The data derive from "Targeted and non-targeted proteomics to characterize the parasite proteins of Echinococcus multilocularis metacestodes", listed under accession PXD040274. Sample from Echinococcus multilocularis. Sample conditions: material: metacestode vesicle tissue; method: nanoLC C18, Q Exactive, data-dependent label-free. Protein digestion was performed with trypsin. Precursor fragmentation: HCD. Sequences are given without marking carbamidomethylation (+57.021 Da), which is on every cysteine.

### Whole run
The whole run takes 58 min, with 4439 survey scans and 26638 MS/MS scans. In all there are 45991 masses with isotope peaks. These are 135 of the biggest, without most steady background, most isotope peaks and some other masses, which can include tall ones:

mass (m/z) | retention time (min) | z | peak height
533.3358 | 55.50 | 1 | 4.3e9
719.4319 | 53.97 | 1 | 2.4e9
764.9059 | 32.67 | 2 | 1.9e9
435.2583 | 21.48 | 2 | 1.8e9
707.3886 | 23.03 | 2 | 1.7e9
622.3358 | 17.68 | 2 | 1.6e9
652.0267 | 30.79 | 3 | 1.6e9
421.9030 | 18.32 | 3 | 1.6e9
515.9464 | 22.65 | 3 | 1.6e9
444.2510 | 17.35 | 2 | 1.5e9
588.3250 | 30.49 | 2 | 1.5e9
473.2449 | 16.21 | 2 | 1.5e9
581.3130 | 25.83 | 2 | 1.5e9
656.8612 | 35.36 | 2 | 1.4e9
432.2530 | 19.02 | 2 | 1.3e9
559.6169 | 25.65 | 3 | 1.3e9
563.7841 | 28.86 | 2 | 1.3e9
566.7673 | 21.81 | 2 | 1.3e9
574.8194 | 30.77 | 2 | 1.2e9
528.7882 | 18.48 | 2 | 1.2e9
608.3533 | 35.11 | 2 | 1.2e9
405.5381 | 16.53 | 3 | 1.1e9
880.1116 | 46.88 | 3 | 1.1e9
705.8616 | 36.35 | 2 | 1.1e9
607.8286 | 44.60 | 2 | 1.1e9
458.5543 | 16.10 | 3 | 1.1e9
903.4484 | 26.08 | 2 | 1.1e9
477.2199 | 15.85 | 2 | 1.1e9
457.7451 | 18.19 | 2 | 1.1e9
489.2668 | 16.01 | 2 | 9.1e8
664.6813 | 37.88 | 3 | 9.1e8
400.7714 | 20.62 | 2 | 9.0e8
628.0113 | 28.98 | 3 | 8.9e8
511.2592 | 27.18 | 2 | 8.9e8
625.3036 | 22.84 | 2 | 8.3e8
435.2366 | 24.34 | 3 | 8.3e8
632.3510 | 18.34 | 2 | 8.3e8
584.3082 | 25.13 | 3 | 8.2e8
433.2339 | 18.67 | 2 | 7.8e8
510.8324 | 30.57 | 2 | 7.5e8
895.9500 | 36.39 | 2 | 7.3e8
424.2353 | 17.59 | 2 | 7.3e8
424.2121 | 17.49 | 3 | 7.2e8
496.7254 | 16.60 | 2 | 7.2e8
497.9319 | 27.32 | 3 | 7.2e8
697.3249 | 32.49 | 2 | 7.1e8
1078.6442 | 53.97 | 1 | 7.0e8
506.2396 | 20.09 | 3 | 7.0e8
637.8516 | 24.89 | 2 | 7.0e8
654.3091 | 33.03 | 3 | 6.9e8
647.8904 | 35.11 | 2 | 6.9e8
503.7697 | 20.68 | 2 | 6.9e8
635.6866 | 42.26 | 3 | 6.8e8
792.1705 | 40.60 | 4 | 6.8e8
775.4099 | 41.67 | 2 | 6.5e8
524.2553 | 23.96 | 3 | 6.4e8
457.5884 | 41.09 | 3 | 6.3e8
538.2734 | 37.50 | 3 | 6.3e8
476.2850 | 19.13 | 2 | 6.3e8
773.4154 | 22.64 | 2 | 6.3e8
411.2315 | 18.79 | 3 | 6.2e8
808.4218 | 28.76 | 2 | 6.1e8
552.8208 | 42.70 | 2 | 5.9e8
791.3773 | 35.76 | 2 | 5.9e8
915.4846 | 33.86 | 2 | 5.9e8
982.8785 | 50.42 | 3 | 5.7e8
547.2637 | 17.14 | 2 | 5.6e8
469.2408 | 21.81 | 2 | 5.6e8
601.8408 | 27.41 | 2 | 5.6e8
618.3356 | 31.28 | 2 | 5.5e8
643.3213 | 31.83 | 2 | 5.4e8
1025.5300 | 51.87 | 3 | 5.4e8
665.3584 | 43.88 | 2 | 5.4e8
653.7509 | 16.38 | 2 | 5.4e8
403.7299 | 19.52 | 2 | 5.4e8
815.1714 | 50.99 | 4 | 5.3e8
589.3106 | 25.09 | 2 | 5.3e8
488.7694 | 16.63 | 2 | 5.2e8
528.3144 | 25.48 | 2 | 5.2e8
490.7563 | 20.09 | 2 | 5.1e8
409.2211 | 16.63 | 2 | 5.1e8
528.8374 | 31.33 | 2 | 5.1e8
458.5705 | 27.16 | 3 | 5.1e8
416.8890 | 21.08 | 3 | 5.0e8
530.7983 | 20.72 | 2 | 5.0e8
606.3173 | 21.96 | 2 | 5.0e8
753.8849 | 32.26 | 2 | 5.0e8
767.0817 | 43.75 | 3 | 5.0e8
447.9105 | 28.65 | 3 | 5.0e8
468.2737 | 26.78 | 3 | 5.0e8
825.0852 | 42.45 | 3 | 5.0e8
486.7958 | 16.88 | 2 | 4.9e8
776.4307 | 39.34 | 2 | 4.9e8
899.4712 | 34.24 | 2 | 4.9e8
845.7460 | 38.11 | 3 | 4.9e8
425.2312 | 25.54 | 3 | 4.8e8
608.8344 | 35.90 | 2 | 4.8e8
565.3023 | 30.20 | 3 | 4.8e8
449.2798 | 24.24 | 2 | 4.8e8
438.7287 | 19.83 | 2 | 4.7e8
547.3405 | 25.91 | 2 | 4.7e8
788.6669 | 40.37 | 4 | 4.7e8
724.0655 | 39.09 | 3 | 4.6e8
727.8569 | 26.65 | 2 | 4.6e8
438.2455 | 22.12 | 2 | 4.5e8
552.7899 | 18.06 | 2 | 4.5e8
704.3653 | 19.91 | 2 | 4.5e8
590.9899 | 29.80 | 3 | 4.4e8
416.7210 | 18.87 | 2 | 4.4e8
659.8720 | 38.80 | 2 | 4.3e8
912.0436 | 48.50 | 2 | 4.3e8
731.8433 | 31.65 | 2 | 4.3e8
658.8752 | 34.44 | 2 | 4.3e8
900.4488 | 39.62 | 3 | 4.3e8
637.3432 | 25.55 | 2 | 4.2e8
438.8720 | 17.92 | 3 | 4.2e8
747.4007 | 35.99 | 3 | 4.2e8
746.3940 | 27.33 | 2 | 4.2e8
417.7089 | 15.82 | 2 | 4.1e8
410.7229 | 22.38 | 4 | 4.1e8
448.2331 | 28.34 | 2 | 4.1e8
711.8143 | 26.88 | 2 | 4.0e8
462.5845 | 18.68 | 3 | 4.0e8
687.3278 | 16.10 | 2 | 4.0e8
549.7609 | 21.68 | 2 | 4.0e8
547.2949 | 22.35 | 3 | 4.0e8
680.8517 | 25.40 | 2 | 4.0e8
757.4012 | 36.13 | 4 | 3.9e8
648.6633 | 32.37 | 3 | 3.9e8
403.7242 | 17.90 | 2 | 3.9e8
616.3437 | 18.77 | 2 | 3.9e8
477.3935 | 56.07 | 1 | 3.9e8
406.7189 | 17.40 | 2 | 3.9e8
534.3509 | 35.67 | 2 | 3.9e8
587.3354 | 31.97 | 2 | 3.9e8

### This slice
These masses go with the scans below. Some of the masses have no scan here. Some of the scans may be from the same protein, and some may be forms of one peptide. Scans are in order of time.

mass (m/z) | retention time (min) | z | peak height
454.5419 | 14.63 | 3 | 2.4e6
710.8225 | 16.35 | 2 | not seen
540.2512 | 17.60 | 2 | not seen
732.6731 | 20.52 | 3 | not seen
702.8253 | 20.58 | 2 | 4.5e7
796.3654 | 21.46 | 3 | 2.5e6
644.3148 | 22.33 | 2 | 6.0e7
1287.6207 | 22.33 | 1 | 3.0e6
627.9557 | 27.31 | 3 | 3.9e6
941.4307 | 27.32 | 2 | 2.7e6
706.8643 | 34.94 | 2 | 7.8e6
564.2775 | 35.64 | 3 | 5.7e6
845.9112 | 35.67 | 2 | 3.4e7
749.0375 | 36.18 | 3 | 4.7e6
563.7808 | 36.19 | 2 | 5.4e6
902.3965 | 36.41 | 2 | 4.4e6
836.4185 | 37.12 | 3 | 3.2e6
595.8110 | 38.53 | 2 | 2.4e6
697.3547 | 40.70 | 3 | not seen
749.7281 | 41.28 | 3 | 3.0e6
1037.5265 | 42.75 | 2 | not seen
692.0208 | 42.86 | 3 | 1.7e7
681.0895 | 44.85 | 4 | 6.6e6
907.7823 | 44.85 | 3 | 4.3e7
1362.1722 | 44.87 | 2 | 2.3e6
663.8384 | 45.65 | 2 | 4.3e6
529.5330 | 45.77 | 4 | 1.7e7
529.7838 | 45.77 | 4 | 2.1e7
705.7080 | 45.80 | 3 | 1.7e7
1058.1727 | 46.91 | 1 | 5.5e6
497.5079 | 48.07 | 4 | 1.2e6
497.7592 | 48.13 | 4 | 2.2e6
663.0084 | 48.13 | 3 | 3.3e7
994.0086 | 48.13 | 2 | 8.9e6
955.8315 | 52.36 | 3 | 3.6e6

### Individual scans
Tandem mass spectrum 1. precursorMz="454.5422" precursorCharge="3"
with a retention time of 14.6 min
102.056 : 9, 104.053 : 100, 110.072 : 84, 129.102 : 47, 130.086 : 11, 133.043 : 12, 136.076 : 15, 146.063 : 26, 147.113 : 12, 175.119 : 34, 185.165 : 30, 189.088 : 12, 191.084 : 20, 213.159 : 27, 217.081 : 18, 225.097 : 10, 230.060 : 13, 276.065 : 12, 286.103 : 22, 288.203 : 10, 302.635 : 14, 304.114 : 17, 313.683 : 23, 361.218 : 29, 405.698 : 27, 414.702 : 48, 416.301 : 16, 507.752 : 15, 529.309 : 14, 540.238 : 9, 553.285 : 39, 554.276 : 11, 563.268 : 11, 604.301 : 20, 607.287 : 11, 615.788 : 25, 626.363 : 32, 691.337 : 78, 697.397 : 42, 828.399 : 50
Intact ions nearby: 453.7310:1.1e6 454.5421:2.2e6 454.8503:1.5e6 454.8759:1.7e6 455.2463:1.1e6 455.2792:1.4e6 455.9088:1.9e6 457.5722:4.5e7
Sequence: MSESVHSQDSVR
Match probability: 99%
From: CTD small phosphatase protein like (EmuJ_001015050, A0A068YJK0)
Explained peaks: immonium E = 102.06 | immonium M = 104.05 | immonium H = 110.07 | y1 = 175.12 | int. SE-CO = 189.09 | a2 = 191.08 | int. SE = 217.08 | int. HS = 225.10 | int. SES-H2O = 286.10 | int. SES = 304.11 | y3 = 361.22 | y7-H2O++ = 405.70 | y7++ = 414.70 | y9++ = 507.75 | y10-H2O++ = 563.27 | y5 = 604.30 | y11++ = 615.79 | y6 = 691.34 | y7 = 828.40

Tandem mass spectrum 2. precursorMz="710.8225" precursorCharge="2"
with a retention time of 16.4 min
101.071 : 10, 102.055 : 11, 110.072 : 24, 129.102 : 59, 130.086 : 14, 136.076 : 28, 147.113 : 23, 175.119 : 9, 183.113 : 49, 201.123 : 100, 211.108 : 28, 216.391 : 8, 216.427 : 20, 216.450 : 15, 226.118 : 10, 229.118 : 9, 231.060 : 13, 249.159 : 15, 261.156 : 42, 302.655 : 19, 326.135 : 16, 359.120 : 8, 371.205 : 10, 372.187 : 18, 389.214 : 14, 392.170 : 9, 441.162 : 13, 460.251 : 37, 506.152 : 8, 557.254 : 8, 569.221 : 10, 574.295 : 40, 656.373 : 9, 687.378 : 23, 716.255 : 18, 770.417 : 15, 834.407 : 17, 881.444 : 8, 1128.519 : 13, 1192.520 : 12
Sequence: EVDDQM(+15.99)LNAQNK
Match probability: 99%
From: Tubulin beta-1 chain (TUB-1, Q9NFZ7)
Explained peaks: immonium Q = 101.07 | a1 = 102.06 | y1-H2O = 129.10 | y1-NH3 = 130.09 | y1 = 147.11 | a2 = 201.12 | b2-H2O = 211.11 | b2 = 229.12 | int. DD = 231.06 | y2 = 261.16 | b3-H2O = 326.14 | int. DDQ = 359.12 | y3-H2O = 371.21 | y3-NH3 = 372.19 | y3 = 389.21 | b4-H2O = 441.16 | y4 = 460.25 | int. DDQM(+15.99) = 506.15 | b5-H2O = 569.22 | y5 = 574.30 | y6 = 687.38 | b6-H2O = 716.26 | y7-CH4SO = 770.42 | y7 = 834.41 | y10 = 1192.52

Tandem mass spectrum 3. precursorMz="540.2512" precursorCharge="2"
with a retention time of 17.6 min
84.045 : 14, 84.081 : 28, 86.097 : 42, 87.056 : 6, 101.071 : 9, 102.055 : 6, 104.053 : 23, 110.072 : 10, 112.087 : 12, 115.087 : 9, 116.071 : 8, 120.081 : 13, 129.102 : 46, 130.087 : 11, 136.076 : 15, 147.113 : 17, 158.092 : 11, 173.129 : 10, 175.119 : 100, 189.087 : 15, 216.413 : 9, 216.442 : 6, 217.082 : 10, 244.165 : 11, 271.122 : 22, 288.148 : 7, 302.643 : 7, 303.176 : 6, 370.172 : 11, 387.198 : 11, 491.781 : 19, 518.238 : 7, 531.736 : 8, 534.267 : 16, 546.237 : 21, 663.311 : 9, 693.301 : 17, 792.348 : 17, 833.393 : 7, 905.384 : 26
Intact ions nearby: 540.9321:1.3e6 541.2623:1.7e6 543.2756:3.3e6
Sequence: MREEFPDR
Match probability: 99%
From: Tubulin beta-1 chain (TUB-1, Q9NFZ7)
Explained peaks: immonium E-H2O = 84.05 | immonium E = 102.06 | immonium M = 104.05 | immonium R-NH3 = 112.09 | immonium F = 120.08 | y1-NH3 = 158.09 | y1 = 175.12 | b2-NH3 = 271.12 | b2 = 288.15 | y3-NH3 = 370.17 | y3 = 387.20 | a4 = 518.24 | p-NH3++ = 531.74 | y4 = 534.27 | b4 = 546.24 | y5 = 663.31 | b5 = 693.30 | y6 = 792.35 | b7 = 905.38

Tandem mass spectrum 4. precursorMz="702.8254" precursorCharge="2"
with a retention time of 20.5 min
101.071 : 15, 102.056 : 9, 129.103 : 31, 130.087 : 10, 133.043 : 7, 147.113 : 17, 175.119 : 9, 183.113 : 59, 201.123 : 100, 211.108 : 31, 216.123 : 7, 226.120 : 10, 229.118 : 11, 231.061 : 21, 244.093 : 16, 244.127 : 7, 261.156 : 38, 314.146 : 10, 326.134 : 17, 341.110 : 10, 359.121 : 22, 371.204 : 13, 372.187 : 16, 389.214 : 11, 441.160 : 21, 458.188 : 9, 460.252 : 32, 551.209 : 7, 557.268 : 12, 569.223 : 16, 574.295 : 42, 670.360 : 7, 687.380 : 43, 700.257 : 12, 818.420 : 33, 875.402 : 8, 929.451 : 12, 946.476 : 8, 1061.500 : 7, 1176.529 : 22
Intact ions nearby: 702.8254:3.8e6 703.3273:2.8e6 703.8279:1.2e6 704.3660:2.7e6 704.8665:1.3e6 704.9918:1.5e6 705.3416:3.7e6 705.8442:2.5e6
Against scan 2, this peptide measures about 15.99 Da lighter. Shared peaks include scan 2's b2, y1, y2, y3, y4, y5 and y6. Shifted by that mass: that scan's y7 to 818.42, y10 to 1176.53.
Sequence: EVDDQMLNAQNK
Match probability: 99%
From: Tubulin beta-1 chain (TUB-1, Q9NFZ7)
Explained peaks: immonium Q = 101.07 | a1 = 102.06 | y1-H2O = 129.10 | y1-NH3 = 130.09 | y1 = 147.11 | a2 = 201.12 | b2-H2O = 211.11 | b2 = 229.12 | int. DD = 231.06 | int. DQ = 244.09 | y2-NH3 = 244.13 | y2 = 261.16 | int. NAQ = 314.15 | b3-H2O = 326.13 | int. DDQ = 359.12 | y3-H2O = 371.20 | y3-NH3 = 372.19 | y3 = 389.21 | b4-H2O = 441.16 | int. VDDQ = 458.19 | y4 = 460.25 | y5-NH3 = 557.27 | b5-H2O = 569.22 | y5 = 574.30 | y6 = 687.38 | b6-H2O = 700.26 | y7 = 818.42 | y8-NH3 = 929.45 | y8 = 946.48 | y9 = 1061.50 | y10 = 1176.53

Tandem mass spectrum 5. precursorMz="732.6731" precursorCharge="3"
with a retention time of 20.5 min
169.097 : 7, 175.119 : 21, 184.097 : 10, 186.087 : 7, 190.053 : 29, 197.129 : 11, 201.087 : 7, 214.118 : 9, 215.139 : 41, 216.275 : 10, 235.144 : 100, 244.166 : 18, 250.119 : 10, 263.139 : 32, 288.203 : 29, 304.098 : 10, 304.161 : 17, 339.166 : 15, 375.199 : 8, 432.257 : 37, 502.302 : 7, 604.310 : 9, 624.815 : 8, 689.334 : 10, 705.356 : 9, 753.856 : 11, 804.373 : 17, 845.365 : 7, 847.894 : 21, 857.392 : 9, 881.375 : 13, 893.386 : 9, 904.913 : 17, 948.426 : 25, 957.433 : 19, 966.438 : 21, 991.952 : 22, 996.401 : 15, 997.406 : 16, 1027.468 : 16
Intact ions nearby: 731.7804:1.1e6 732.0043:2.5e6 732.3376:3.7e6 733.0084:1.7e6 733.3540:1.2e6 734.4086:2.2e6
Sequence: AAASSNSTEEGEEEALTTSRR
Match probability: 99%
From: Protein FAM114A2 (EmuJ_000393100, A0A068Y0Z8)
Explained peaks: y1 = 175.12 | b3 = 214.12 | y11++ = 624.82 | y12++ = 689.33 | y13++ = 753.86 | y14++ = 804.37 | y15++ = 847.89 | y16++ = 904.91 | y17++ = 948.43 | y18++ = 991.95 | y19++ = 1027.47

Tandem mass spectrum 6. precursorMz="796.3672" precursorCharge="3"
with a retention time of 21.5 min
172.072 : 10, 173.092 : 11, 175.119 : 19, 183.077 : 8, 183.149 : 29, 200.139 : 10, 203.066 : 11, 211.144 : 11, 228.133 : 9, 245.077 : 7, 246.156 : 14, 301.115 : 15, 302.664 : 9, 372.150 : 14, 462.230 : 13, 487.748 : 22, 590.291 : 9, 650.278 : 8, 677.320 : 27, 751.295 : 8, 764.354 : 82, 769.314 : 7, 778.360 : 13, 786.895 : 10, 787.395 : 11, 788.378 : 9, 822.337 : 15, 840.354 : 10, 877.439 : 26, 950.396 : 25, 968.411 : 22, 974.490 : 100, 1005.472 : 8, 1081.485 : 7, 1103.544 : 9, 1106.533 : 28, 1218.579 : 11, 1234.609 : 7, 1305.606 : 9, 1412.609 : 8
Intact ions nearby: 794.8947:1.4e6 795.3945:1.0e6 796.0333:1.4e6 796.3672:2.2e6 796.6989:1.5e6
Sequence: EASDQHTAQLSDEPLSSQSEAR with an M+1 precursor
Match probability: 99%
From: Protein FAM114A2 (EmuJ_000393100, A0A068Y0Z8)
Explained peaks: a2 = 173.09 | y1 = 175.12 | b2-H2O = 183.08 | int. PL-CO = 183.15 | int. SD = 203.07 | int. PL = 211.14 | int. DE = 245.08 | y2 = 246.16 | y4 = 462.23 | y9++ = 487.75 | y5 = 590.29 | y6 = 677.32 | b7-H2O = 751.30 | y7 = 764.35 | b7 = 769.31 | b8-H2O = 822.34 | b8 = 840.35 | y8 = 877.44 | b9-H2O = 950.40 | b9 = 968.41 | y9 = 974.49 | b10 = 1081.49 | y10 = 1103.54 | y11 = 1218.58 | y12 = 1305.61 | b13 = 1412.61

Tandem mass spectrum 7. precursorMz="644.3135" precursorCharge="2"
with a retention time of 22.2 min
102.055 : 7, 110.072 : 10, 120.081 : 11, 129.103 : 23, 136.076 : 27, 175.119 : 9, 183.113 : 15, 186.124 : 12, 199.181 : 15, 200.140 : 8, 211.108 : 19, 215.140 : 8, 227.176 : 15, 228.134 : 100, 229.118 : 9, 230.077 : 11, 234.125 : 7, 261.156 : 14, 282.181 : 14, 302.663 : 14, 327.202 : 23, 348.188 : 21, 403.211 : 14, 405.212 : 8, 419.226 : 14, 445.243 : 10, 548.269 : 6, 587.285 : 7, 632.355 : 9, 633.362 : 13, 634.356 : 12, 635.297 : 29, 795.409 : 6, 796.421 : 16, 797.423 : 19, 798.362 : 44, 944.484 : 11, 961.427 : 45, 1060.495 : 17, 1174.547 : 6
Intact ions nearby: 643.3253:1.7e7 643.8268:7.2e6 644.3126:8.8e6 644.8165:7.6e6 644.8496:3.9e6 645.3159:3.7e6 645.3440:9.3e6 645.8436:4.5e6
Sequence: INVYYSEASGGK
Match probability: 99%
From: Tubulin beta-1 chain (TUB-1, Q9NFZ7)
Explained peaks: immonium E = 102.06 | y1-H2O = 129.10 | immonium Y = 136.08 | y2-H2O = 186.12 | a2 = 200.14 | b2-NH3 = 211.11 | b2 = 228.13 | y3 = 261.16 | b3 = 327.20 | y4 = 348.19 | y5 = 419.23 | y6 = 548.27 | y7 = 635.30 | y8 = 798.36 | y9 = 961.43 | y10 = 1060.50 | y11 = 1174.55

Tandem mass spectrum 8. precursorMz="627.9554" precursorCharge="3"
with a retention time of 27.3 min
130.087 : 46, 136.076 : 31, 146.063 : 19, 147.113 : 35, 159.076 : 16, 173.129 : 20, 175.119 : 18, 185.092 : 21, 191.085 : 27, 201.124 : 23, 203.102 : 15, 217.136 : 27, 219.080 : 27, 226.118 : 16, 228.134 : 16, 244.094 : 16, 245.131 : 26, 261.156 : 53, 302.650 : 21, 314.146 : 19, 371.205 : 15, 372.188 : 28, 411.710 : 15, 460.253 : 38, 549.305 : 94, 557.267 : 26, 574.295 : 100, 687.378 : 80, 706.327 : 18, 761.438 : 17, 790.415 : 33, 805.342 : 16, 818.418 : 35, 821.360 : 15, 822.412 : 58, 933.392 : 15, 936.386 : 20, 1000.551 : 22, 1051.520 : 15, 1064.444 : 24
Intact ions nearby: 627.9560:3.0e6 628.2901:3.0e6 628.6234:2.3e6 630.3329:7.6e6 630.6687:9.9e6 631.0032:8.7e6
Against scan 4, this peptide measures about 477.21 Da heavier. The peaks in common include that scan's y1, y2, y4, y5, y6 and y7. Shifted by that mass: scan 4's b2 to 706.33 (b6 here).
Sequence: MSMKEVDDQMLNAQNK
Match probability: 99%
From: Tubulin beta-1 chain (TUB-1, Q9NFZ7)
Explained peaks: y1-NH3 = 130.09 | y1 = 147.11 | a2 = 191.09 | int. ML-CO = 217.14 | b2 = 219.08 | int. LN = 228.13 | int. DQ = 244.09 | int. ML = 245.13 | y2 = 261.16 | int. NAQ = 314.15 | y3-H2O = 371.21 | y3-NH3 = 372.19 | y4 = 460.25 | y5-NH3 = 557.27 | y5 = 574.30 | y6 = 687.38 | b6 = 706.33 | y7 = 818.42 | b7 = 821.36 | b8 = 936.39 | b9 = 1064.44

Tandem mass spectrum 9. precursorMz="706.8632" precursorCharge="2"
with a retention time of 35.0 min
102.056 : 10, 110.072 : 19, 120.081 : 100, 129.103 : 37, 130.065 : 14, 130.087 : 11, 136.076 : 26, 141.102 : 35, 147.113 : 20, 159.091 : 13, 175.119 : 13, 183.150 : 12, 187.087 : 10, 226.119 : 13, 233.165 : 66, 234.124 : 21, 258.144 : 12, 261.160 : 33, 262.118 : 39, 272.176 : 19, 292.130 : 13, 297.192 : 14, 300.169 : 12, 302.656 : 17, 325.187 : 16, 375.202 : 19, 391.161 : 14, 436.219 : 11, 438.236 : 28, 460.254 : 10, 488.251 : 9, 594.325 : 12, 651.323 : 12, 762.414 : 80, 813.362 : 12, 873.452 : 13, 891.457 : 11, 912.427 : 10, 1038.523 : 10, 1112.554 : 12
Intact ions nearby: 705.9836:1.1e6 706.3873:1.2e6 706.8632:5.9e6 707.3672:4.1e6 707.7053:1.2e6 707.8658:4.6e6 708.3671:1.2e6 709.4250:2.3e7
Sequence: LFNFEPAGVYQK
Match probability: 99%
From: Proteasome activator pa28 REG alpha beta subunit (EmuJ_000544000, A0A068Y4L6)
Explained peaks: immonium E = 102.06 | immonium F = 120.08 | y1-H2O = 129.10 | y1-NH3 = 130.09 | immonium Y = 136.08 | y1 = 147.11 | int. PAG = 226.12 | a2 = 233.17 | int. FN-CO = 234.12 | y2-NH3 = 258.14 | b2 = 261.16 | int. FN = 262.12 | int. YQ = 292.13 | int. PAGV = 325.19 | b3 = 375.20 | int. NFE = 391.16 | y3 = 438.24 | int. PAGVY = 488.25 | y5 = 594.33 | y7 = 762.41 | y8-H2O = 873.45 | y8 = 891.46 | y9 = 1038.52

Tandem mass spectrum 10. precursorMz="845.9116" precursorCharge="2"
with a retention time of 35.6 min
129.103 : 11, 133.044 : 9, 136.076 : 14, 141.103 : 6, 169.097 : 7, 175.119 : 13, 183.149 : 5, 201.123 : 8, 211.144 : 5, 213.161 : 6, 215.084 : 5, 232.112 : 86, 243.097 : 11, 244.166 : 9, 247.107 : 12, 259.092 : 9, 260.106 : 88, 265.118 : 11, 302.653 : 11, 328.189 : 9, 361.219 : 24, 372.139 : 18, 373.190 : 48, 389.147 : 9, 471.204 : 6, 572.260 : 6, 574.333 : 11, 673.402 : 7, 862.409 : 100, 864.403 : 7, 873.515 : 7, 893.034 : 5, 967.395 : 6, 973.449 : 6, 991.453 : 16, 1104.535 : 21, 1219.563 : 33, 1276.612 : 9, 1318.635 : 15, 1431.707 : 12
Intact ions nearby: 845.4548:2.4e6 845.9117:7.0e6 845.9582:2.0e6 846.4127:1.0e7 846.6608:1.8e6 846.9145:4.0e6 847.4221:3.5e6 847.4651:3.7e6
Sequence: CVLVDLEPGTMDSVR
Match probability: 99%
From: Tubulin beta-1 chain (TUB-1, Q9NFZ7)
Explained peaks: a1 = 133.04 | y1 = 175.12 | int. VL = 213.16 | a2 = 232.11 | b2 = 260.11 | int. LVD = 328.19 | y3 = 361.22 | b3 = 373.19 | y8 = 862.41 | y9-H2O = 973.45 | y9 = 991.45 | y10 = 1104.54 | y11 = 1219.56 | y12 = 1318.64 | y13 = 1431.71

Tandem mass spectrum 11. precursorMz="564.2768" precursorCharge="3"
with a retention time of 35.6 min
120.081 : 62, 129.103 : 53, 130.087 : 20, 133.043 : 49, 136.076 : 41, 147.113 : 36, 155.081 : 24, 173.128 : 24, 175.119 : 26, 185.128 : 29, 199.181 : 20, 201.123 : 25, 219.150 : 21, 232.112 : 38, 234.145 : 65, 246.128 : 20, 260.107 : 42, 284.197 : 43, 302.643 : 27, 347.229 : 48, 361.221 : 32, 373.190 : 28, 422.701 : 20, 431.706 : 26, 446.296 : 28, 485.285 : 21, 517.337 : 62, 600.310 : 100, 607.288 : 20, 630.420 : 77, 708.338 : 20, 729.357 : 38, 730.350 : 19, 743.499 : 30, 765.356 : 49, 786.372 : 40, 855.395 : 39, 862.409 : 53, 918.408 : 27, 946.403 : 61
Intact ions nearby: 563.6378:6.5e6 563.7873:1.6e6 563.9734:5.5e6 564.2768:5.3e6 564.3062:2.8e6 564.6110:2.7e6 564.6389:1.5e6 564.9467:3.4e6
The same neutral mass as scan 10, in a different charge state and at about the same time. The peaks in common include that scan's b2, b3, y1, y3 and y8.
Sequence: CVLVDLEPGTMDSVR
Match probability: 99%
From: Tubulin beta-1 chain (TUB-1, Q9NFZ7)
Explained peaks: a1 = 133.04 | y1 = 175.12 | a2 = 232.11 | b2 = 260.11 | y3 = 361.22 | b3 = 373.19 | y8-H2O++ = 422.70 | y8++ = 431.71 | y5 = 607.29 | y6 = 708.34 | y7 = 765.36 | y8 = 862.41

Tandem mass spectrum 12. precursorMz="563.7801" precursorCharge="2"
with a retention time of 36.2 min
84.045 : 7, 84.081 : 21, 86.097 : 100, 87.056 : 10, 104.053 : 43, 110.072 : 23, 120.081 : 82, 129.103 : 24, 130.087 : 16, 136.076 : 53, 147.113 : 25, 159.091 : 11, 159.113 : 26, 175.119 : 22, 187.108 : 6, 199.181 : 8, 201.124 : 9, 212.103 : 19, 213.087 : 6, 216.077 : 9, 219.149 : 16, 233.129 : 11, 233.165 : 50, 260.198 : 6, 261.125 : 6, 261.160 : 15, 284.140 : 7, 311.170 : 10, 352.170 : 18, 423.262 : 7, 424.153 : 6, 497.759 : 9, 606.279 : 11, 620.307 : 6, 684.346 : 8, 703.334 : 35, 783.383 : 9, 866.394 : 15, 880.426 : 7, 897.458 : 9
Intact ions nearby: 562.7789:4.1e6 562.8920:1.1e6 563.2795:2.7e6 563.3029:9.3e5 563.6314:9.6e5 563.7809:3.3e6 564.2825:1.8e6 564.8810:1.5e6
Sequence: FIYPWMNR
Match probability: 98%
From: Large ribosomal subunit protein uL3m (EmuJ_000927800, A0A068YAQ1)
Explained peaks: immonium L/I = 86.10 | immonium N = 87.06 | immonium M = 104.05 | immonium F = 120.08 | immonium Y = 136.08 | immonium W = 159.09 | y1 = 175.12 | int. YP-CO = 233.13 | a2 = 233.17 | int. YP = 261.13 | b2 = 261.16 | int. PW = 284.14 | y5++ = 352.17 | y4 = 606.28 | y5 = 703.33 | y6 = 866.39

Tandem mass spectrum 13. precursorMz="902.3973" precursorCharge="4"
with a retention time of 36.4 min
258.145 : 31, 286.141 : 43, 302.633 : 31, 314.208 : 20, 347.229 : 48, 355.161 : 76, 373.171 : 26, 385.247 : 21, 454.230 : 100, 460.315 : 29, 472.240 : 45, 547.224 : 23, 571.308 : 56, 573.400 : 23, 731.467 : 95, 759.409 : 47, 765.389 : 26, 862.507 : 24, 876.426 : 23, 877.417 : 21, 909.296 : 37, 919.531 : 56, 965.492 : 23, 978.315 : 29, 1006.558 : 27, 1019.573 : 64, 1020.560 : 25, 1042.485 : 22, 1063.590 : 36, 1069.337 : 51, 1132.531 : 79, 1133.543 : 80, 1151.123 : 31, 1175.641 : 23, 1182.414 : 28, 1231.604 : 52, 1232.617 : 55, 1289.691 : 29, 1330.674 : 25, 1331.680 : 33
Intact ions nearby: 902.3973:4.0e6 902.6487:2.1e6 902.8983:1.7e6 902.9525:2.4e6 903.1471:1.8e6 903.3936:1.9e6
Sequence: KECESCDCLQGFQMCHSLGGGTGSGMGTLLISK with an M+1 precursor
Match probability: 90%
From: Tubulin beta-1 chain (TUB-1, Q9NFZ7)
Explained peaks: b2 = 258.15 | int. LIS = 314.21 | y3 = 347.23 | int. GTLL = 385.25 | y4 = 460.32 | b4 = 547.22 | y5 = 573.40 | y7 = 731.47 | y17-H2O++ = 759.41 | y8 = 862.51 | b7 = 909.30 | y9 = 919.53 | y10 = 1006.56 | y11 = 1063.59 | b8 = 1069.34 | b9 = 1182.41

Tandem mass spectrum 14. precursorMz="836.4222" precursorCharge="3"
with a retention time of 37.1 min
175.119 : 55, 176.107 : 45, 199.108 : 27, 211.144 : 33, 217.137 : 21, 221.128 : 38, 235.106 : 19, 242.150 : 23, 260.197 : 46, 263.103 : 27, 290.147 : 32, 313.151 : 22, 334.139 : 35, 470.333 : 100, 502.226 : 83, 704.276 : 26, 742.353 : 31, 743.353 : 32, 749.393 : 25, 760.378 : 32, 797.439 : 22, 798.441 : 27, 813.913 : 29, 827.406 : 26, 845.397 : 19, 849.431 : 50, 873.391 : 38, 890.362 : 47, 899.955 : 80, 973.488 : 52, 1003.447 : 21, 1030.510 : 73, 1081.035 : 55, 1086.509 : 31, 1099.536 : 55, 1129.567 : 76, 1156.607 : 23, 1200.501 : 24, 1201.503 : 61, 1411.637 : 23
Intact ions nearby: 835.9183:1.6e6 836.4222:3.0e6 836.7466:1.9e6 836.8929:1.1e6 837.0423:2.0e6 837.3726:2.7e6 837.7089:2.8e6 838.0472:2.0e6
Sequence: FTPTNFTAEANRPWLPMQTQR with an M+1 precursor
Match probability: 90%
From: Large ribosomal subunit protein uL3m (EmuJ_000927800, A0A068YAQ1)
Explained peaks: y1 = 175.12 | int. TP = 199.11 | int. LP = 211.14 | a2 = 221.13 | int. PTN = 313.15 | y6-NH3 = 743.35 | y12++ = 749.39 | y6 = 760.38 | y13++ = 813.91 | y14++ = 849.43 | y15++ = 899.96 | y16++ = 973.49 | y17++ = 1030.51 | y18++ = 1081.04 | y19++ = 1129.57

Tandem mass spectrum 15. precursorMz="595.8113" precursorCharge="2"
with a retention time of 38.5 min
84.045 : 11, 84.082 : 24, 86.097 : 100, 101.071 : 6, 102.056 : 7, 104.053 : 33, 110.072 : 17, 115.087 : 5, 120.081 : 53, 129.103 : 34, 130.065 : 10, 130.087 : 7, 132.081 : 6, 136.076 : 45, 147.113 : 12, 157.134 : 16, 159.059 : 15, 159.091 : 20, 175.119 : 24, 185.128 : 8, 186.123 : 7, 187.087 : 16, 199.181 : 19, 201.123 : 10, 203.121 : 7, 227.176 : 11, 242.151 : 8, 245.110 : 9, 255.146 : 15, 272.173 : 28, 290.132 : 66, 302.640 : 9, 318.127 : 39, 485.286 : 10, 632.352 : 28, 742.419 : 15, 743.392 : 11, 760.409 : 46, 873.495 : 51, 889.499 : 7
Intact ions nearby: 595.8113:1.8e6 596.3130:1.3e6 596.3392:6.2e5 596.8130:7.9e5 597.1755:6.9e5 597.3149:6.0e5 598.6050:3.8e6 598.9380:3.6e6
Sequence: MWIQFNVPR
Match probability: 99%
From: Proteasome activator pa28 REG alpha beta subunit (EmuJ_000544000, A0A068Y4L6)
Explained peaks: immonium Q-NH3 = 84.05 | immonium L/I = 86.10 | immonium Q = 101.07 | immonium M = 104.05 | immonium F = 120.08 | immonium W = 159.09 | y1 = 175.12 | int. IQ = 242.15 | y2-NH3 = 255.15 | y2 = 272.17 | a2 = 290.13 | b2 = 318.13 | y4 = 485.29 | y5 = 632.35 | y6 = 760.41 | y7 = 873.50

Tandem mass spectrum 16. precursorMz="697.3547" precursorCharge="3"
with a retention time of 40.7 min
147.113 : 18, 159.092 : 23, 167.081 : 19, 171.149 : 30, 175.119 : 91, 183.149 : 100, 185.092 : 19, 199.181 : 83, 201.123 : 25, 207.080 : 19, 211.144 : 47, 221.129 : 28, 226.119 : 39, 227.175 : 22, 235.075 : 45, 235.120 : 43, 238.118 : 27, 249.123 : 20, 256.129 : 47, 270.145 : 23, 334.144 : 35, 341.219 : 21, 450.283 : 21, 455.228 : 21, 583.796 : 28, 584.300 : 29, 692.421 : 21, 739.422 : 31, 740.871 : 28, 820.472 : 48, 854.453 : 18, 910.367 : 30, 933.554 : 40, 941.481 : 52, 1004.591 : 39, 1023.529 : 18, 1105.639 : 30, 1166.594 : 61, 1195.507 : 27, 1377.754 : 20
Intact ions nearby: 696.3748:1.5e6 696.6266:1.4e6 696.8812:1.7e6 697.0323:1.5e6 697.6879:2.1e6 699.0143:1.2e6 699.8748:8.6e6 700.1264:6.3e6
Sequence: M(+15.99)SVTFMGNTTAIQEIFKR
Match probability: 98%
From: Tubulin beta-1 chain (TUB-1, Q9NFZ7)
Explained peaks: y1 = 175.12 | a2 = 207.08 | b2 = 235.08 | b3-CH4SO = 270.15 | b3 = 334.14 | y3 = 450.28 | y6 = 820.47 | y7 = 933.55 | y8 = 1004.59 | y9 = 1105.64 | y12 = 1377.75

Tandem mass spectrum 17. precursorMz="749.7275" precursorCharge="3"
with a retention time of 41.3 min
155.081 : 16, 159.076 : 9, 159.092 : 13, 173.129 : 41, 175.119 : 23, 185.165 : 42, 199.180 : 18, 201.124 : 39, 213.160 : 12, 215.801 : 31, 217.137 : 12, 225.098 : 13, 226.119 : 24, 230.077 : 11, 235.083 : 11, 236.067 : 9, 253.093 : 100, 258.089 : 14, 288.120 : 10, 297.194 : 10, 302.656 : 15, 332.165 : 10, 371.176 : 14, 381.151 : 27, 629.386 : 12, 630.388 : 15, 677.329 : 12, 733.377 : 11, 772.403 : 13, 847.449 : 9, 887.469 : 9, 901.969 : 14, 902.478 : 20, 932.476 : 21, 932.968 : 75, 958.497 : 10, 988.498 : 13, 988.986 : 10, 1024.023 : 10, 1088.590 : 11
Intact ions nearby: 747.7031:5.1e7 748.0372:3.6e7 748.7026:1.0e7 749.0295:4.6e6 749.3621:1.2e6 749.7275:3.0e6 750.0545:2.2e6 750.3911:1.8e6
Sequence: SLMILSRPVEAMELCEAGLK
Match probability: 60%
From: Tetratricopeptide repeat protein 4 (EmuJ_000683500, A0A068Y7V9), if the peptide is right
Explained peaks: a2 = 173.13 | b2 = 201.12 | b3 = 332.17 | y6 = 677.33 | y7-H2O = 772.40 | y16++ = 901.97 | y16++ iso1 = 902.48 | y17++ = 958.50 | y18++ = 1024.02

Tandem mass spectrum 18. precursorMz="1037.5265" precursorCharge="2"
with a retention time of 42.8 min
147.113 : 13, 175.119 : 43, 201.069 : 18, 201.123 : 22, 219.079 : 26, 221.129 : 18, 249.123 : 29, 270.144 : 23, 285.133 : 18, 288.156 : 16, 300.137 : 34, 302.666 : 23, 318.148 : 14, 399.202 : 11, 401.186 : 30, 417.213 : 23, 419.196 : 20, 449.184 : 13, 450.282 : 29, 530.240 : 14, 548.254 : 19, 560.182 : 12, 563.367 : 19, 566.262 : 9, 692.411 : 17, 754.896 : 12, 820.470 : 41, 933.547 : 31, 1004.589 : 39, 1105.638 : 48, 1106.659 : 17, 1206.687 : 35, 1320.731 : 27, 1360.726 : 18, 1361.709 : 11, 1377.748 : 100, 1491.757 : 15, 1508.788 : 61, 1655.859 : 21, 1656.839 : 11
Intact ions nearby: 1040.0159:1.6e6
Compared with scan 16, the neutral mass is about 16.00 Da lighter. Recurring here: scan 16's y1, y3, y6, y7, y8, y9 and y12. Moved by the same mass: that scan's b3 to 318.15.
Sequence: MSVTFMGNTTAIQEIFKR
Match probability: 99%
From: Tubulin beta-1 chain (TUB-1, Q9NFZ7)
Explained peaks: y1 = 175.12 | b2-H2O = 201.07 | int. VT = 201.12 | b2 = 219.08 | int. TF-CO = 221.13 | int. TF = 249.12 | int. SVT-H2O = 270.14 | int. SVT = 288.16 | b3-H2O = 300.14 | b3 = 318.15 | b4-H2O = 401.19 | b4 = 419.20 | y3 = 450.28 | b5-H2O = 548.25 | y4 = 563.37 | b5 = 566.26 | y5 = 692.41 | y13++ = 754.90 | y6 = 820.47 | y7 = 933.55 | y8 = 1004.59 | y9 = 1105.64 | y10 = 1206.69 | y11 = 1320.73 | y12-NH3 = 1360.73 | y12 = 1377.75 | y13-NH3 = 1491.76 | y13 = 1508.79 | y14 = 1655.86

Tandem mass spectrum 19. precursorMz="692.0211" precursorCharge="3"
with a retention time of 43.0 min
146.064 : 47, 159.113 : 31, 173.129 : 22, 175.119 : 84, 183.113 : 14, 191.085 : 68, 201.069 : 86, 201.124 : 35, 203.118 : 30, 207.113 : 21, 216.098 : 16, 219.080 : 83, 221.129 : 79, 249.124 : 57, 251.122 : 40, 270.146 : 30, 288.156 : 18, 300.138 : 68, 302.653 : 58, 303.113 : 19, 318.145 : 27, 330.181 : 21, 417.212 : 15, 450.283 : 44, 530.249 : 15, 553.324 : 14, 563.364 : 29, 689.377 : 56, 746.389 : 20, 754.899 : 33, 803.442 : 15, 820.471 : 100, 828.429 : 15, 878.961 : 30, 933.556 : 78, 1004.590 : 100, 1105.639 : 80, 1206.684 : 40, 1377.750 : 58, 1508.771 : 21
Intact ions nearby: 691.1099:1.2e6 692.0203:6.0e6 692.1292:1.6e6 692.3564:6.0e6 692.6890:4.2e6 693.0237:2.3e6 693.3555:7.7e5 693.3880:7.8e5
The same neutral mass as scan 18, in a different charge state and at about the same time. Shared peaks include that scan's y6, y7, y8, y9, y10, y12, y13 and y13++.
Sequence: MSVTFMGNTTAIQEIFKR
Match probability: 99%
From: Tubulin beta-1 chain (TUB-1, Q9NFZ7)
Explained peaks: int. VT-CO = 173.13 | y1 = 175.12 | int. VT-H2O = 183.11 | a2 = 191.09 | b2-H2O = 201.07 | int. VT = 201.12 | int. NT = 216.10 | b2 = 219.08 | int. TF-CO = 221.13 | int. TF = 249.12 | int. SVT-H2O = 270.15 | int. SVT = 288.16 | b3-H2O = 300.14 | int. MGN = 303.11 | b3 = 318.15 | y3 = 450.28 | y9++ = 553.32 | y4 = 563.36 | y12++ = 689.38 | y13-NH3++ = 746.39 | y13++ = 754.90 | y6-NH3 = 803.44 | y6 = 820.47 | y14++ = 828.43 | y15++ = 878.96 | y7 = 933.56 | y8 = 1004.59 | y9 = 1105.64 | y10 = 1206.68 | y12 = 1377.75 | y13 = 1508.77

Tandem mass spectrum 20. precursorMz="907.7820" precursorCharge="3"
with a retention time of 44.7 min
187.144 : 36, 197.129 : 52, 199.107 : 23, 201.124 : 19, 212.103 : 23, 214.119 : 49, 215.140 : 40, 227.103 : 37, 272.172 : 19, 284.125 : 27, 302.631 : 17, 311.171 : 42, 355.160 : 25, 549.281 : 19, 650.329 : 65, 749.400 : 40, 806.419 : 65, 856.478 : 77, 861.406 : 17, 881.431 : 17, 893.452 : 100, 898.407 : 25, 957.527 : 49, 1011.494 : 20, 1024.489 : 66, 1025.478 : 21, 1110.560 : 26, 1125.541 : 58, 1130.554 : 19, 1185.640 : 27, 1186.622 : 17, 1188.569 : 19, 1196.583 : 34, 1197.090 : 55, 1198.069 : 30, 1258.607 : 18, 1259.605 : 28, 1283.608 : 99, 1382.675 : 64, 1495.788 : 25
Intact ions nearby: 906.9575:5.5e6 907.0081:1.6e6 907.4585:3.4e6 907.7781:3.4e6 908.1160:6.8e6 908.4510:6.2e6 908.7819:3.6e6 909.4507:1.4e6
Sequence: LTNPTYGDLNHLVSATMSGVTTCLR
Match probability: 99%
From: Tubulin beta-1 chain (TUB-1, Q9NFZ7)
Explained peaks: a2 = 187.14 | b2-H2O = 197.13 | int. PT = 199.11 | int. VT = 201.12 | int. NP = 212.10 | b2 = 215.14 | b3-H2O = 311.17 | y4 = 549.28 | y5 = 650.33 | y6 = 749.40 | y7 = 806.42 | y8 = 893.45 | y9 = 1024.49 | y10 = 1125.54 | y22-NH3++ = 1188.57 | y11 = 1196.58 | y22++ = 1197.09 | y12 = 1283.61 | y13 = 1382.68

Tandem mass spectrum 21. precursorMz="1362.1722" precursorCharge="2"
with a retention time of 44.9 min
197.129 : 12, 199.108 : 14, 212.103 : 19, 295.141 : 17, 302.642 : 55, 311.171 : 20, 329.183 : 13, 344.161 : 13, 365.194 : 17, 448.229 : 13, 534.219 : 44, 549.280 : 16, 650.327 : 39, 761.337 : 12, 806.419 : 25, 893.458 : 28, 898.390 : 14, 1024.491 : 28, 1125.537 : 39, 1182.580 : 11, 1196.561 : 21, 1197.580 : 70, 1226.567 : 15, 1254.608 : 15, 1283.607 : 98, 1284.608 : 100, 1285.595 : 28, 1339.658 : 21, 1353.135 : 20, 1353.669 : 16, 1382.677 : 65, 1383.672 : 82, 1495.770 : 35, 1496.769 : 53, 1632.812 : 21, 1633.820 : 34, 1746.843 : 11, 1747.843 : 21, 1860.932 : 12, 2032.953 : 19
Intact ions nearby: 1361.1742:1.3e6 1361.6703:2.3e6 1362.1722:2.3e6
Sequence: LTNPTYGDLNHLVSATMSGVTTCLR with an M+2 precursor
Match probability: 80%
Lower-ranked matches: LTNPTYGDLN(+0.98)HLVSATMSGVTTCLR with an M+1 precursor [15%]
From: Tubulin beta-1 chain (TUB-1, Q9NFZ7)
Explained peaks (best match): b2-H2O = 197.13 | int. PT = 199.11 | int. NP = 212.10 | b3-H2O = 311.17 | b3 = 329.18 | int. LNH = 365.19 | y3 = 448.23 | int. PTYGD = 534.22 | y4 = 549.28 | y5 = 650.33 | y7 = 806.42 | y8 = 893.46 | y9 = 1024.49 | y10 = 1125.54 | y11 = 1196.56 | b11 = 1226.57 | y12 = 1283.61 | y12 iso1 = 1284.61 | b12 = 1339.66 | y13 = 1382.68 | y13 iso1 = 1383.67 | y14 = 1495.77 | y14 iso1 = 1496.77 | y15 = 1632.81 | y15 iso1 = 1633.82 | y16 = 1746.84 | y16 iso1 = 1747.84

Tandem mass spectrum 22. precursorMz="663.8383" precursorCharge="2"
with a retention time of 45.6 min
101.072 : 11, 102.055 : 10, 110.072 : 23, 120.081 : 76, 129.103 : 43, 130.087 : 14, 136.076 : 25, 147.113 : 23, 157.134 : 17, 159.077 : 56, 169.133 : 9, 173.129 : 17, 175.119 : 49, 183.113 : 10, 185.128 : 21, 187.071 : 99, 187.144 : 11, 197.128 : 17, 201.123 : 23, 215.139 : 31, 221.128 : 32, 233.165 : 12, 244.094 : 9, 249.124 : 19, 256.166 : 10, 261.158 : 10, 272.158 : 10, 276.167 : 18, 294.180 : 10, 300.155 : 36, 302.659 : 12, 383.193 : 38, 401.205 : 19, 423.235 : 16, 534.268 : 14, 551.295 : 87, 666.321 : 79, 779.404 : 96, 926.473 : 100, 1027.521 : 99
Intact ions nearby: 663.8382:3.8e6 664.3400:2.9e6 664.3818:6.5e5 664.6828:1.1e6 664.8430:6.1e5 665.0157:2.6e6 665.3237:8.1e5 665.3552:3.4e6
Sequence: DALTFLDQFTR
Match probability: 99%
From: Proteasome activator pa28 REG alpha beta subunit (EmuJ_000544000, A0A068Y4L6)
Explained peaks: immonium Q = 101.07 | immonium F = 120.08 | int. AL-CO = 157.13 | a2 = 159.08 | y1 = 175.12 | int. AL = 185.13 | b2 = 187.07 | int. LT-CO = 187.14 | int. LT-H2O = 197.13 | int. LT = 215.14 | int. TF-CO = 221.13 | int. FL-CO = 233.17 | int. DQ = 244.09 | int. TF = 249.12 | int. FL = 261.16 | a3 = 272.16 | y2 = 276.17 | b3 = 300.16 | b4-H2O = 383.19 | b4 = 401.21 | y3 = 423.24 | y4-NH3 = 534.27 | y4 = 551.30 | y5 = 666.32 | y6 = 779.40 | y7 = 926.47 | y8 = 1027.52

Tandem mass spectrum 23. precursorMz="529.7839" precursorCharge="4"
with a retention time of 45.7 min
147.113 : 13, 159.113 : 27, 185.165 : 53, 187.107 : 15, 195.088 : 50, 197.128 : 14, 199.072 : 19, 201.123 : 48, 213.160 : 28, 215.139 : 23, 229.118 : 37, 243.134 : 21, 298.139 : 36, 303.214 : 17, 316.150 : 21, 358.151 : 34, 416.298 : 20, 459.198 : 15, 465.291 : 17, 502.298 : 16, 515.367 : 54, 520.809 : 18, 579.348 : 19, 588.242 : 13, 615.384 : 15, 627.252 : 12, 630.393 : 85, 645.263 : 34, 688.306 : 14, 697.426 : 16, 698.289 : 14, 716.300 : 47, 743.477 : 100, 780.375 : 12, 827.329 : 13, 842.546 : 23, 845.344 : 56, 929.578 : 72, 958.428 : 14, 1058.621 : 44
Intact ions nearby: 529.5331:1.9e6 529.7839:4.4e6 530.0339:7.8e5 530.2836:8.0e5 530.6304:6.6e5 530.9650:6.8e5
Sequence: GHYTEGAELVESVLDVIRK with an M+1 precursor
Match probability: 99%
From: Tubulin beta-1 chain (TUB-1, Q9NFZ7)
Explained peaks: y1 = 147.11 | int. SV-CO = 159.11 | int. LV-CO = 185.17 | int. SV = 187.11 | b2 = 195.09 | int. VE-CO = 201.12 | int. LV = 213.16 | int. EL-CO = 215.14 | int. VE = 229.12 | int. EL = 243.13 | int. VES-H2O = 298.14 | y2 = 303.21 | int. VES = 316.15 | b3 = 358.15 | y3 = 416.30 | b4 = 459.20 | y8++ = 465.29 | y4 = 515.37 | y9-H2O++ = 520.81 | y10++ = 579.35 | b5 = 588.24 | b6-H2O = 627.25 | y5 = 630.39 | b6 = 645.26 | a7 = 688.31 | b7-H2O = 698.29 | b7 = 716.30 | y6 = 743.48 | b8-H2O = 827.33 | y7 = 842.55 | b8 = 845.34 | y8 = 929.58 | b9 = 958.43 | y9 = 1058.62

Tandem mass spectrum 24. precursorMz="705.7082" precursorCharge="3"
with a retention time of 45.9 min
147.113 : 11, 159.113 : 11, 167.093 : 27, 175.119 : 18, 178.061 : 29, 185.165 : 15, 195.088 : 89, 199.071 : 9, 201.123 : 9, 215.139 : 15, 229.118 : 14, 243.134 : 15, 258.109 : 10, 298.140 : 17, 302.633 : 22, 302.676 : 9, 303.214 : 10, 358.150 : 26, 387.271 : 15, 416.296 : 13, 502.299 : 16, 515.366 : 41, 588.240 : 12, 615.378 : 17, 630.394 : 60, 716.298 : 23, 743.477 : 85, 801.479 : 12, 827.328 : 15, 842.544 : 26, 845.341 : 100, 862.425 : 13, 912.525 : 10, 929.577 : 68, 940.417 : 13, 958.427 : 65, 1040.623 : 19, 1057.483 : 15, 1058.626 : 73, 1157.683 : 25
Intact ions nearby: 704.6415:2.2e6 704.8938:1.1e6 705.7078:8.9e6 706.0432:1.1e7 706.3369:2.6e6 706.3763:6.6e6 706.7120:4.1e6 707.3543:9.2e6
Sequence: GHYTEGAELVESVLDVIRK
Match probability: 99%
From: Tubulin beta-1 chain (TUB-1, Q9NFZ7)
Explained peaks: y1 = 147.11 | a2 = 167.09 | b2 = 195.09 | int. VE-CO = 201.12 | int. EL-CO = 215.14 | int. VE = 229.12 | int. EL = 243.13 | int. EGA = 258.11 | y2 = 303.21 | b3 = 358.15 | y3 = 416.30 | y4 = 515.37 | b5 = 588.24 | y5 = 630.39 | b7 = 716.30 | y6 = 743.48 | b8-H2O = 827.33 | y7 = 842.54 | b8 = 845.34 | y8 = 929.58 | b9-H2O = 940.42 | b9 = 958.43 | b10 = 1057.48 | y9 = 1058.63 | y10 = 1157.68

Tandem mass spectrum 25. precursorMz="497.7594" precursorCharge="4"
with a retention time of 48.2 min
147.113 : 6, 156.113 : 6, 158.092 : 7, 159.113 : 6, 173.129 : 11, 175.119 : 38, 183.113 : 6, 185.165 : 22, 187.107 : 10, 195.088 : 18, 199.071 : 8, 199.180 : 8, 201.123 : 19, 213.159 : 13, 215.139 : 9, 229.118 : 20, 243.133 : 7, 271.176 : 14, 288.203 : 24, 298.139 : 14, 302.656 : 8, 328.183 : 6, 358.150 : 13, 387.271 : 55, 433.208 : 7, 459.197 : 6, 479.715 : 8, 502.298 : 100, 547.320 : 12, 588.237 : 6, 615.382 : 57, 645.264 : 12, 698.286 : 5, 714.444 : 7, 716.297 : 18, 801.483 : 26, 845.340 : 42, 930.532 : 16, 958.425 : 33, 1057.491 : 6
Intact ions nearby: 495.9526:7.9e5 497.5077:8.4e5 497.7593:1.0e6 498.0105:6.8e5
Sequence: GHYTEGAELVESVLDVIR with an M+1 precursor
Match probability: 99%
From: Tubulin beta-1 chain (TUB-1, Q9NFZ7)
Explained peaks: y1-NH3 = 158.09 | int. SV-CO = 159.11 | y1 = 175.12 | int. LV-CO = 185.17 | int. SV = 187.11 | b2 = 195.09 | int. VE-CO = 201.12 | int. LV = 213.16 | int. EL-CO = 215.14 | int. VE = 229.12 | int. EL = 243.13 | y2-NH3 = 271.18 | y2 = 288.20 | int. VLD = 328.18 | b3 = 358.15 | y3 = 387.27 | b4 = 459.20 | b9++ = 479.72 | y4 = 502.30 | b5 = 588.24 | y5 = 615.38 | b6 = 645.26 | b7-H2O = 698.29 | y6 = 714.44 | b7 = 716.30 | y7 = 801.48 | b8 = 845.34 | y8 = 930.53 | b9 = 958.43 | b10 = 1057.49

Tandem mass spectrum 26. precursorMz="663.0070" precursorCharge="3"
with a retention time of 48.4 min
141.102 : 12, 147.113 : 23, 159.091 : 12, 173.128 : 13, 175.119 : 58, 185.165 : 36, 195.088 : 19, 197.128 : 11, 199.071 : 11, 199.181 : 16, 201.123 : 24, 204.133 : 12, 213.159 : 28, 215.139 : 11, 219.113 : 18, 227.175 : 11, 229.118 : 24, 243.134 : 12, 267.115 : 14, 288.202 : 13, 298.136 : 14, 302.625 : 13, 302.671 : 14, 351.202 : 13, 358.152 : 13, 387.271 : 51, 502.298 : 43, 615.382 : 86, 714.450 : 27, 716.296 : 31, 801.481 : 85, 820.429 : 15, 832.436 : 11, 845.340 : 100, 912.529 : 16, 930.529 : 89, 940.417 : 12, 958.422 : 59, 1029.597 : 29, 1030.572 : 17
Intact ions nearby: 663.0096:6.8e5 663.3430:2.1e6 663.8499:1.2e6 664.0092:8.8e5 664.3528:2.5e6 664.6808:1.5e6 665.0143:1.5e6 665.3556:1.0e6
Compared with scan 24, this peptide measures about 128.10 Da lighter. Recurring here: scan 24's b2, b3, b7, b8 and b9. Shifted by that mass: that scan's y4 to 387.27 (y3 here), y5 to 502.30 (y4 here), y6 to 615.38 (y5 here), y7 to 714.45 (y6 here), y8 to 801.48 (y7 here).
Sequence: GHYTEGAELVESVLDVIR
Match probability: 99%
From: Tubulin beta-1 chain (TUB-1, Q9NFZ7)
Explained peaks: y1 = 175.12 | int. LV-CO = 185.17 | b2 = 195.09 | int. VE-CO = 201.12 | int. LV = 213.16 | int. EL-CO = 215.14 | int. VE = 229.12 | int. EL = 243.13 | y2 = 288.20 | b3 = 358.15 | y3 = 387.27 | y4 = 502.30 | y5 = 615.38 | y6 = 714.45 | b7 = 716.30 | y7 = 801.48 | b8 = 845.34 | y8 = 930.53 | b9-H2O = 940.42 | b9 = 958.42 | y9 = 1029.60

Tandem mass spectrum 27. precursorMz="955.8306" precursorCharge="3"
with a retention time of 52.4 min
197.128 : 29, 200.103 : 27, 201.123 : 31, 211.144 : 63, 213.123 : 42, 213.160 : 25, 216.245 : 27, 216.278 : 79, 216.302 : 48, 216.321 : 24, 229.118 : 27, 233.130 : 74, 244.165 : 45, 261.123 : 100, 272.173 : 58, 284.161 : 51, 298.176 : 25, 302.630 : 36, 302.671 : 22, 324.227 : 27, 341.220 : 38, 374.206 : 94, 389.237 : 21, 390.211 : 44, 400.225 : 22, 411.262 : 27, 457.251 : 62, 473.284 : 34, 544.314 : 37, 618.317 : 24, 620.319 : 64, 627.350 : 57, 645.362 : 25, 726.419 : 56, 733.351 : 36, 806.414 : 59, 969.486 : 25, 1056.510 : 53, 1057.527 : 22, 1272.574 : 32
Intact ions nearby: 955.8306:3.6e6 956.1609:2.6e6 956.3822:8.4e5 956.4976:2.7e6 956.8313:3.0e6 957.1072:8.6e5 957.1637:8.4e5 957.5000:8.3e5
Sequence: SVPLLPSLLAASAELMSESYSVYGQPR
Match probability: 90%
From: Autophagy protein 11 (EmuJ_001124400, A0A068YJN3)
Explained peaks: y2 = 272.17 | b3 = 284.16 | int. LPS = 298.18 | int. PLL = 324.23 | y3 = 400.23 | int. LLPS = 411.26 | y4 = 457.25 | y5 = 620.32 | y7 = 806.41 | y8 = 969.49 | y9 = 1056.51 | y11 = 1272.57

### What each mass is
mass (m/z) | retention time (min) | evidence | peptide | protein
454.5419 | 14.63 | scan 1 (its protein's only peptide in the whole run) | MSESVHSQDSVR | CTD small phosphatase protein like (A0A068YJK0) (rests on one peptide)
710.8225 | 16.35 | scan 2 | EVDDQM(+15.99)LNAQNK | TUB-1
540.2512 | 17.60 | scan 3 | MREEFPDR | TUB-1
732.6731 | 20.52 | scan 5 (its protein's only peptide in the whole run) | AAASSNSTEEGEEEALTTSRR | Protein FAM114A2 (A0A068Y0Z8) (rests on one peptide)
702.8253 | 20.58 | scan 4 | EVDDQMLNAQNK | TUB-1
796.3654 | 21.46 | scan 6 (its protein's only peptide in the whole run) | EASDQHTAQLSDEPLSSQSEAR with an M+1 precursor | Protein FAM114A2 (A0A068Y0Z8) (rests on one peptide)
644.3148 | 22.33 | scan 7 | INVYYSEASGGK | TUB-1
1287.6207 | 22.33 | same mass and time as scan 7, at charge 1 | INVYYSEASGGK | TUB-1
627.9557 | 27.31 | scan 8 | MSMKEVDDQMLNAQNK | TUB-1
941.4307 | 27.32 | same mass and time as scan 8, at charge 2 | MSMKEVDDQMLNAQNK | TUB-1
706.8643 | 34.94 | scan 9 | LFNFEPAGVYQK | Proteasome activator pa28 REG alpha beta subunit (A0A068Y4L6)
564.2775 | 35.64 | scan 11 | CVLVDLEPGTMDSVR | TUB-1
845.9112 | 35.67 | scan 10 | CVLVDLEPGTMDSVR | TUB-1
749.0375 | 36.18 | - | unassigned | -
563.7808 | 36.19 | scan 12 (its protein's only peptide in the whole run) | FIYPWMNR | Large ribosomal subunit protein uL3m (A0A068YAQ1) (rests on one peptide)
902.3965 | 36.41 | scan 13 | KECESCDCLQGFQMCHSLGGGTGSGMGTLLISK with an M+1 precursor | TUB-1
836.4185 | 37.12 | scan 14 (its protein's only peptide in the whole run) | FTPTNFTAEANRPWLPMQTQR with an M+1 precursor | Large ribosomal subunit protein uL3m (A0A068YAQ1) (rests on one peptide)
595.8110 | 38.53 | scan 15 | MWIQFNVPR | Proteasome activator pa28 REG alpha beta subunit (A0A068Y4L6)
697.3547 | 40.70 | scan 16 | M(+15.99)SVTFMGNTTAIQEIFKR | TUB-1
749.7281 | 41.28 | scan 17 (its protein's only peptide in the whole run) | SLMILSRPVEAMELCEAGLK (uncertain) | Tetratricopeptide repeat protein 4 (A0A068Y7V9), if the peptide is right (rests on one peptide)
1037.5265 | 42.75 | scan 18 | MSVTFMGNTTAIQEIFKR | TUB-1
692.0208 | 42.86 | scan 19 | MSVTFMGNTTAIQEIFKR | TUB-1
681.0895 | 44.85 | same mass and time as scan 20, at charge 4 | LTNPTYGDLNHLVSATMSGVTTCLR | TUB-1
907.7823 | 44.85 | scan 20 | LTNPTYGDLNHLVSATMSGVTTCLR | TUB-1
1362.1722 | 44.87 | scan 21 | LTNPTYGDLNHLVSATMSGVTTCLR with an M+2 precursor (uncertain) | TUB-1
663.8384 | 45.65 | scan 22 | DALTFLDQFTR | Proteasome activator pa28 REG alpha beta subunit (A0A068Y4L6)
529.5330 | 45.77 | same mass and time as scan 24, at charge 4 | GHYTEGAELVESVLDVIRK | TUB-1
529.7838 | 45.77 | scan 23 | GHYTEGAELVESVLDVIRK with an M+1 precursor | TUB-1
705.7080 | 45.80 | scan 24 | GHYTEGAELVESVLDVIRK | TUB-1
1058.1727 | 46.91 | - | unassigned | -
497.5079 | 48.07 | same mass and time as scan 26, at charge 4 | GHYTEGAELVESVLDVIR | TUB-1
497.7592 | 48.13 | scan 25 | GHYTEGAELVESVLDVIR with an M+1 precursor | TUB-1
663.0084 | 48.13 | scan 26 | GHYTEGAELVESVLDVIR | TUB-1
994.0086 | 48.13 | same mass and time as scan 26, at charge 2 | GHYTEGAELVESVLDVIR | TUB-1
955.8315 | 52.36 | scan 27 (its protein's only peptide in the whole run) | SVPLLPSLLAASAELMSESYSVYGQPR | Autophagy protein 11 (A0A068YJN3) (rests on one peptide)

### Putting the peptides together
- Scans 2, 3, 4, 7, 8, 10, 11, 13, 16, 18, 19, 20, 21, 23, 24, 25 and 26: 10 peptides of Tubulin beta-1 chain (TUB-1, Q9NFZ7). These scans cover residues 47-58, 63-77, 104-162, 217-241, 321-336 and 363-380 of its 448 residues.
- Scans 5 and 6: 2 peptides of Protein FAM114A2 (EmuJ_000393100, A0A068Y0Z8). These scans cover residues 589-610 and 813-833 of its 891 residues.
- Scans 9, 15 and 22: 3 peptides of Proteasome activator pa28 REG alpha beta subunit (EmuJ_000544000, A0A068Y4L6). These scans cover residues 43-54, 129-137 and 162-172 of its 245 residues.
- Scans 12 and 14: 2 peptides of Large ribosomal subunit protein uL3m (EmuJ_000927800, A0A068YAQ1). These scans cover residues 33-40 and 78-98 of its 397 residues.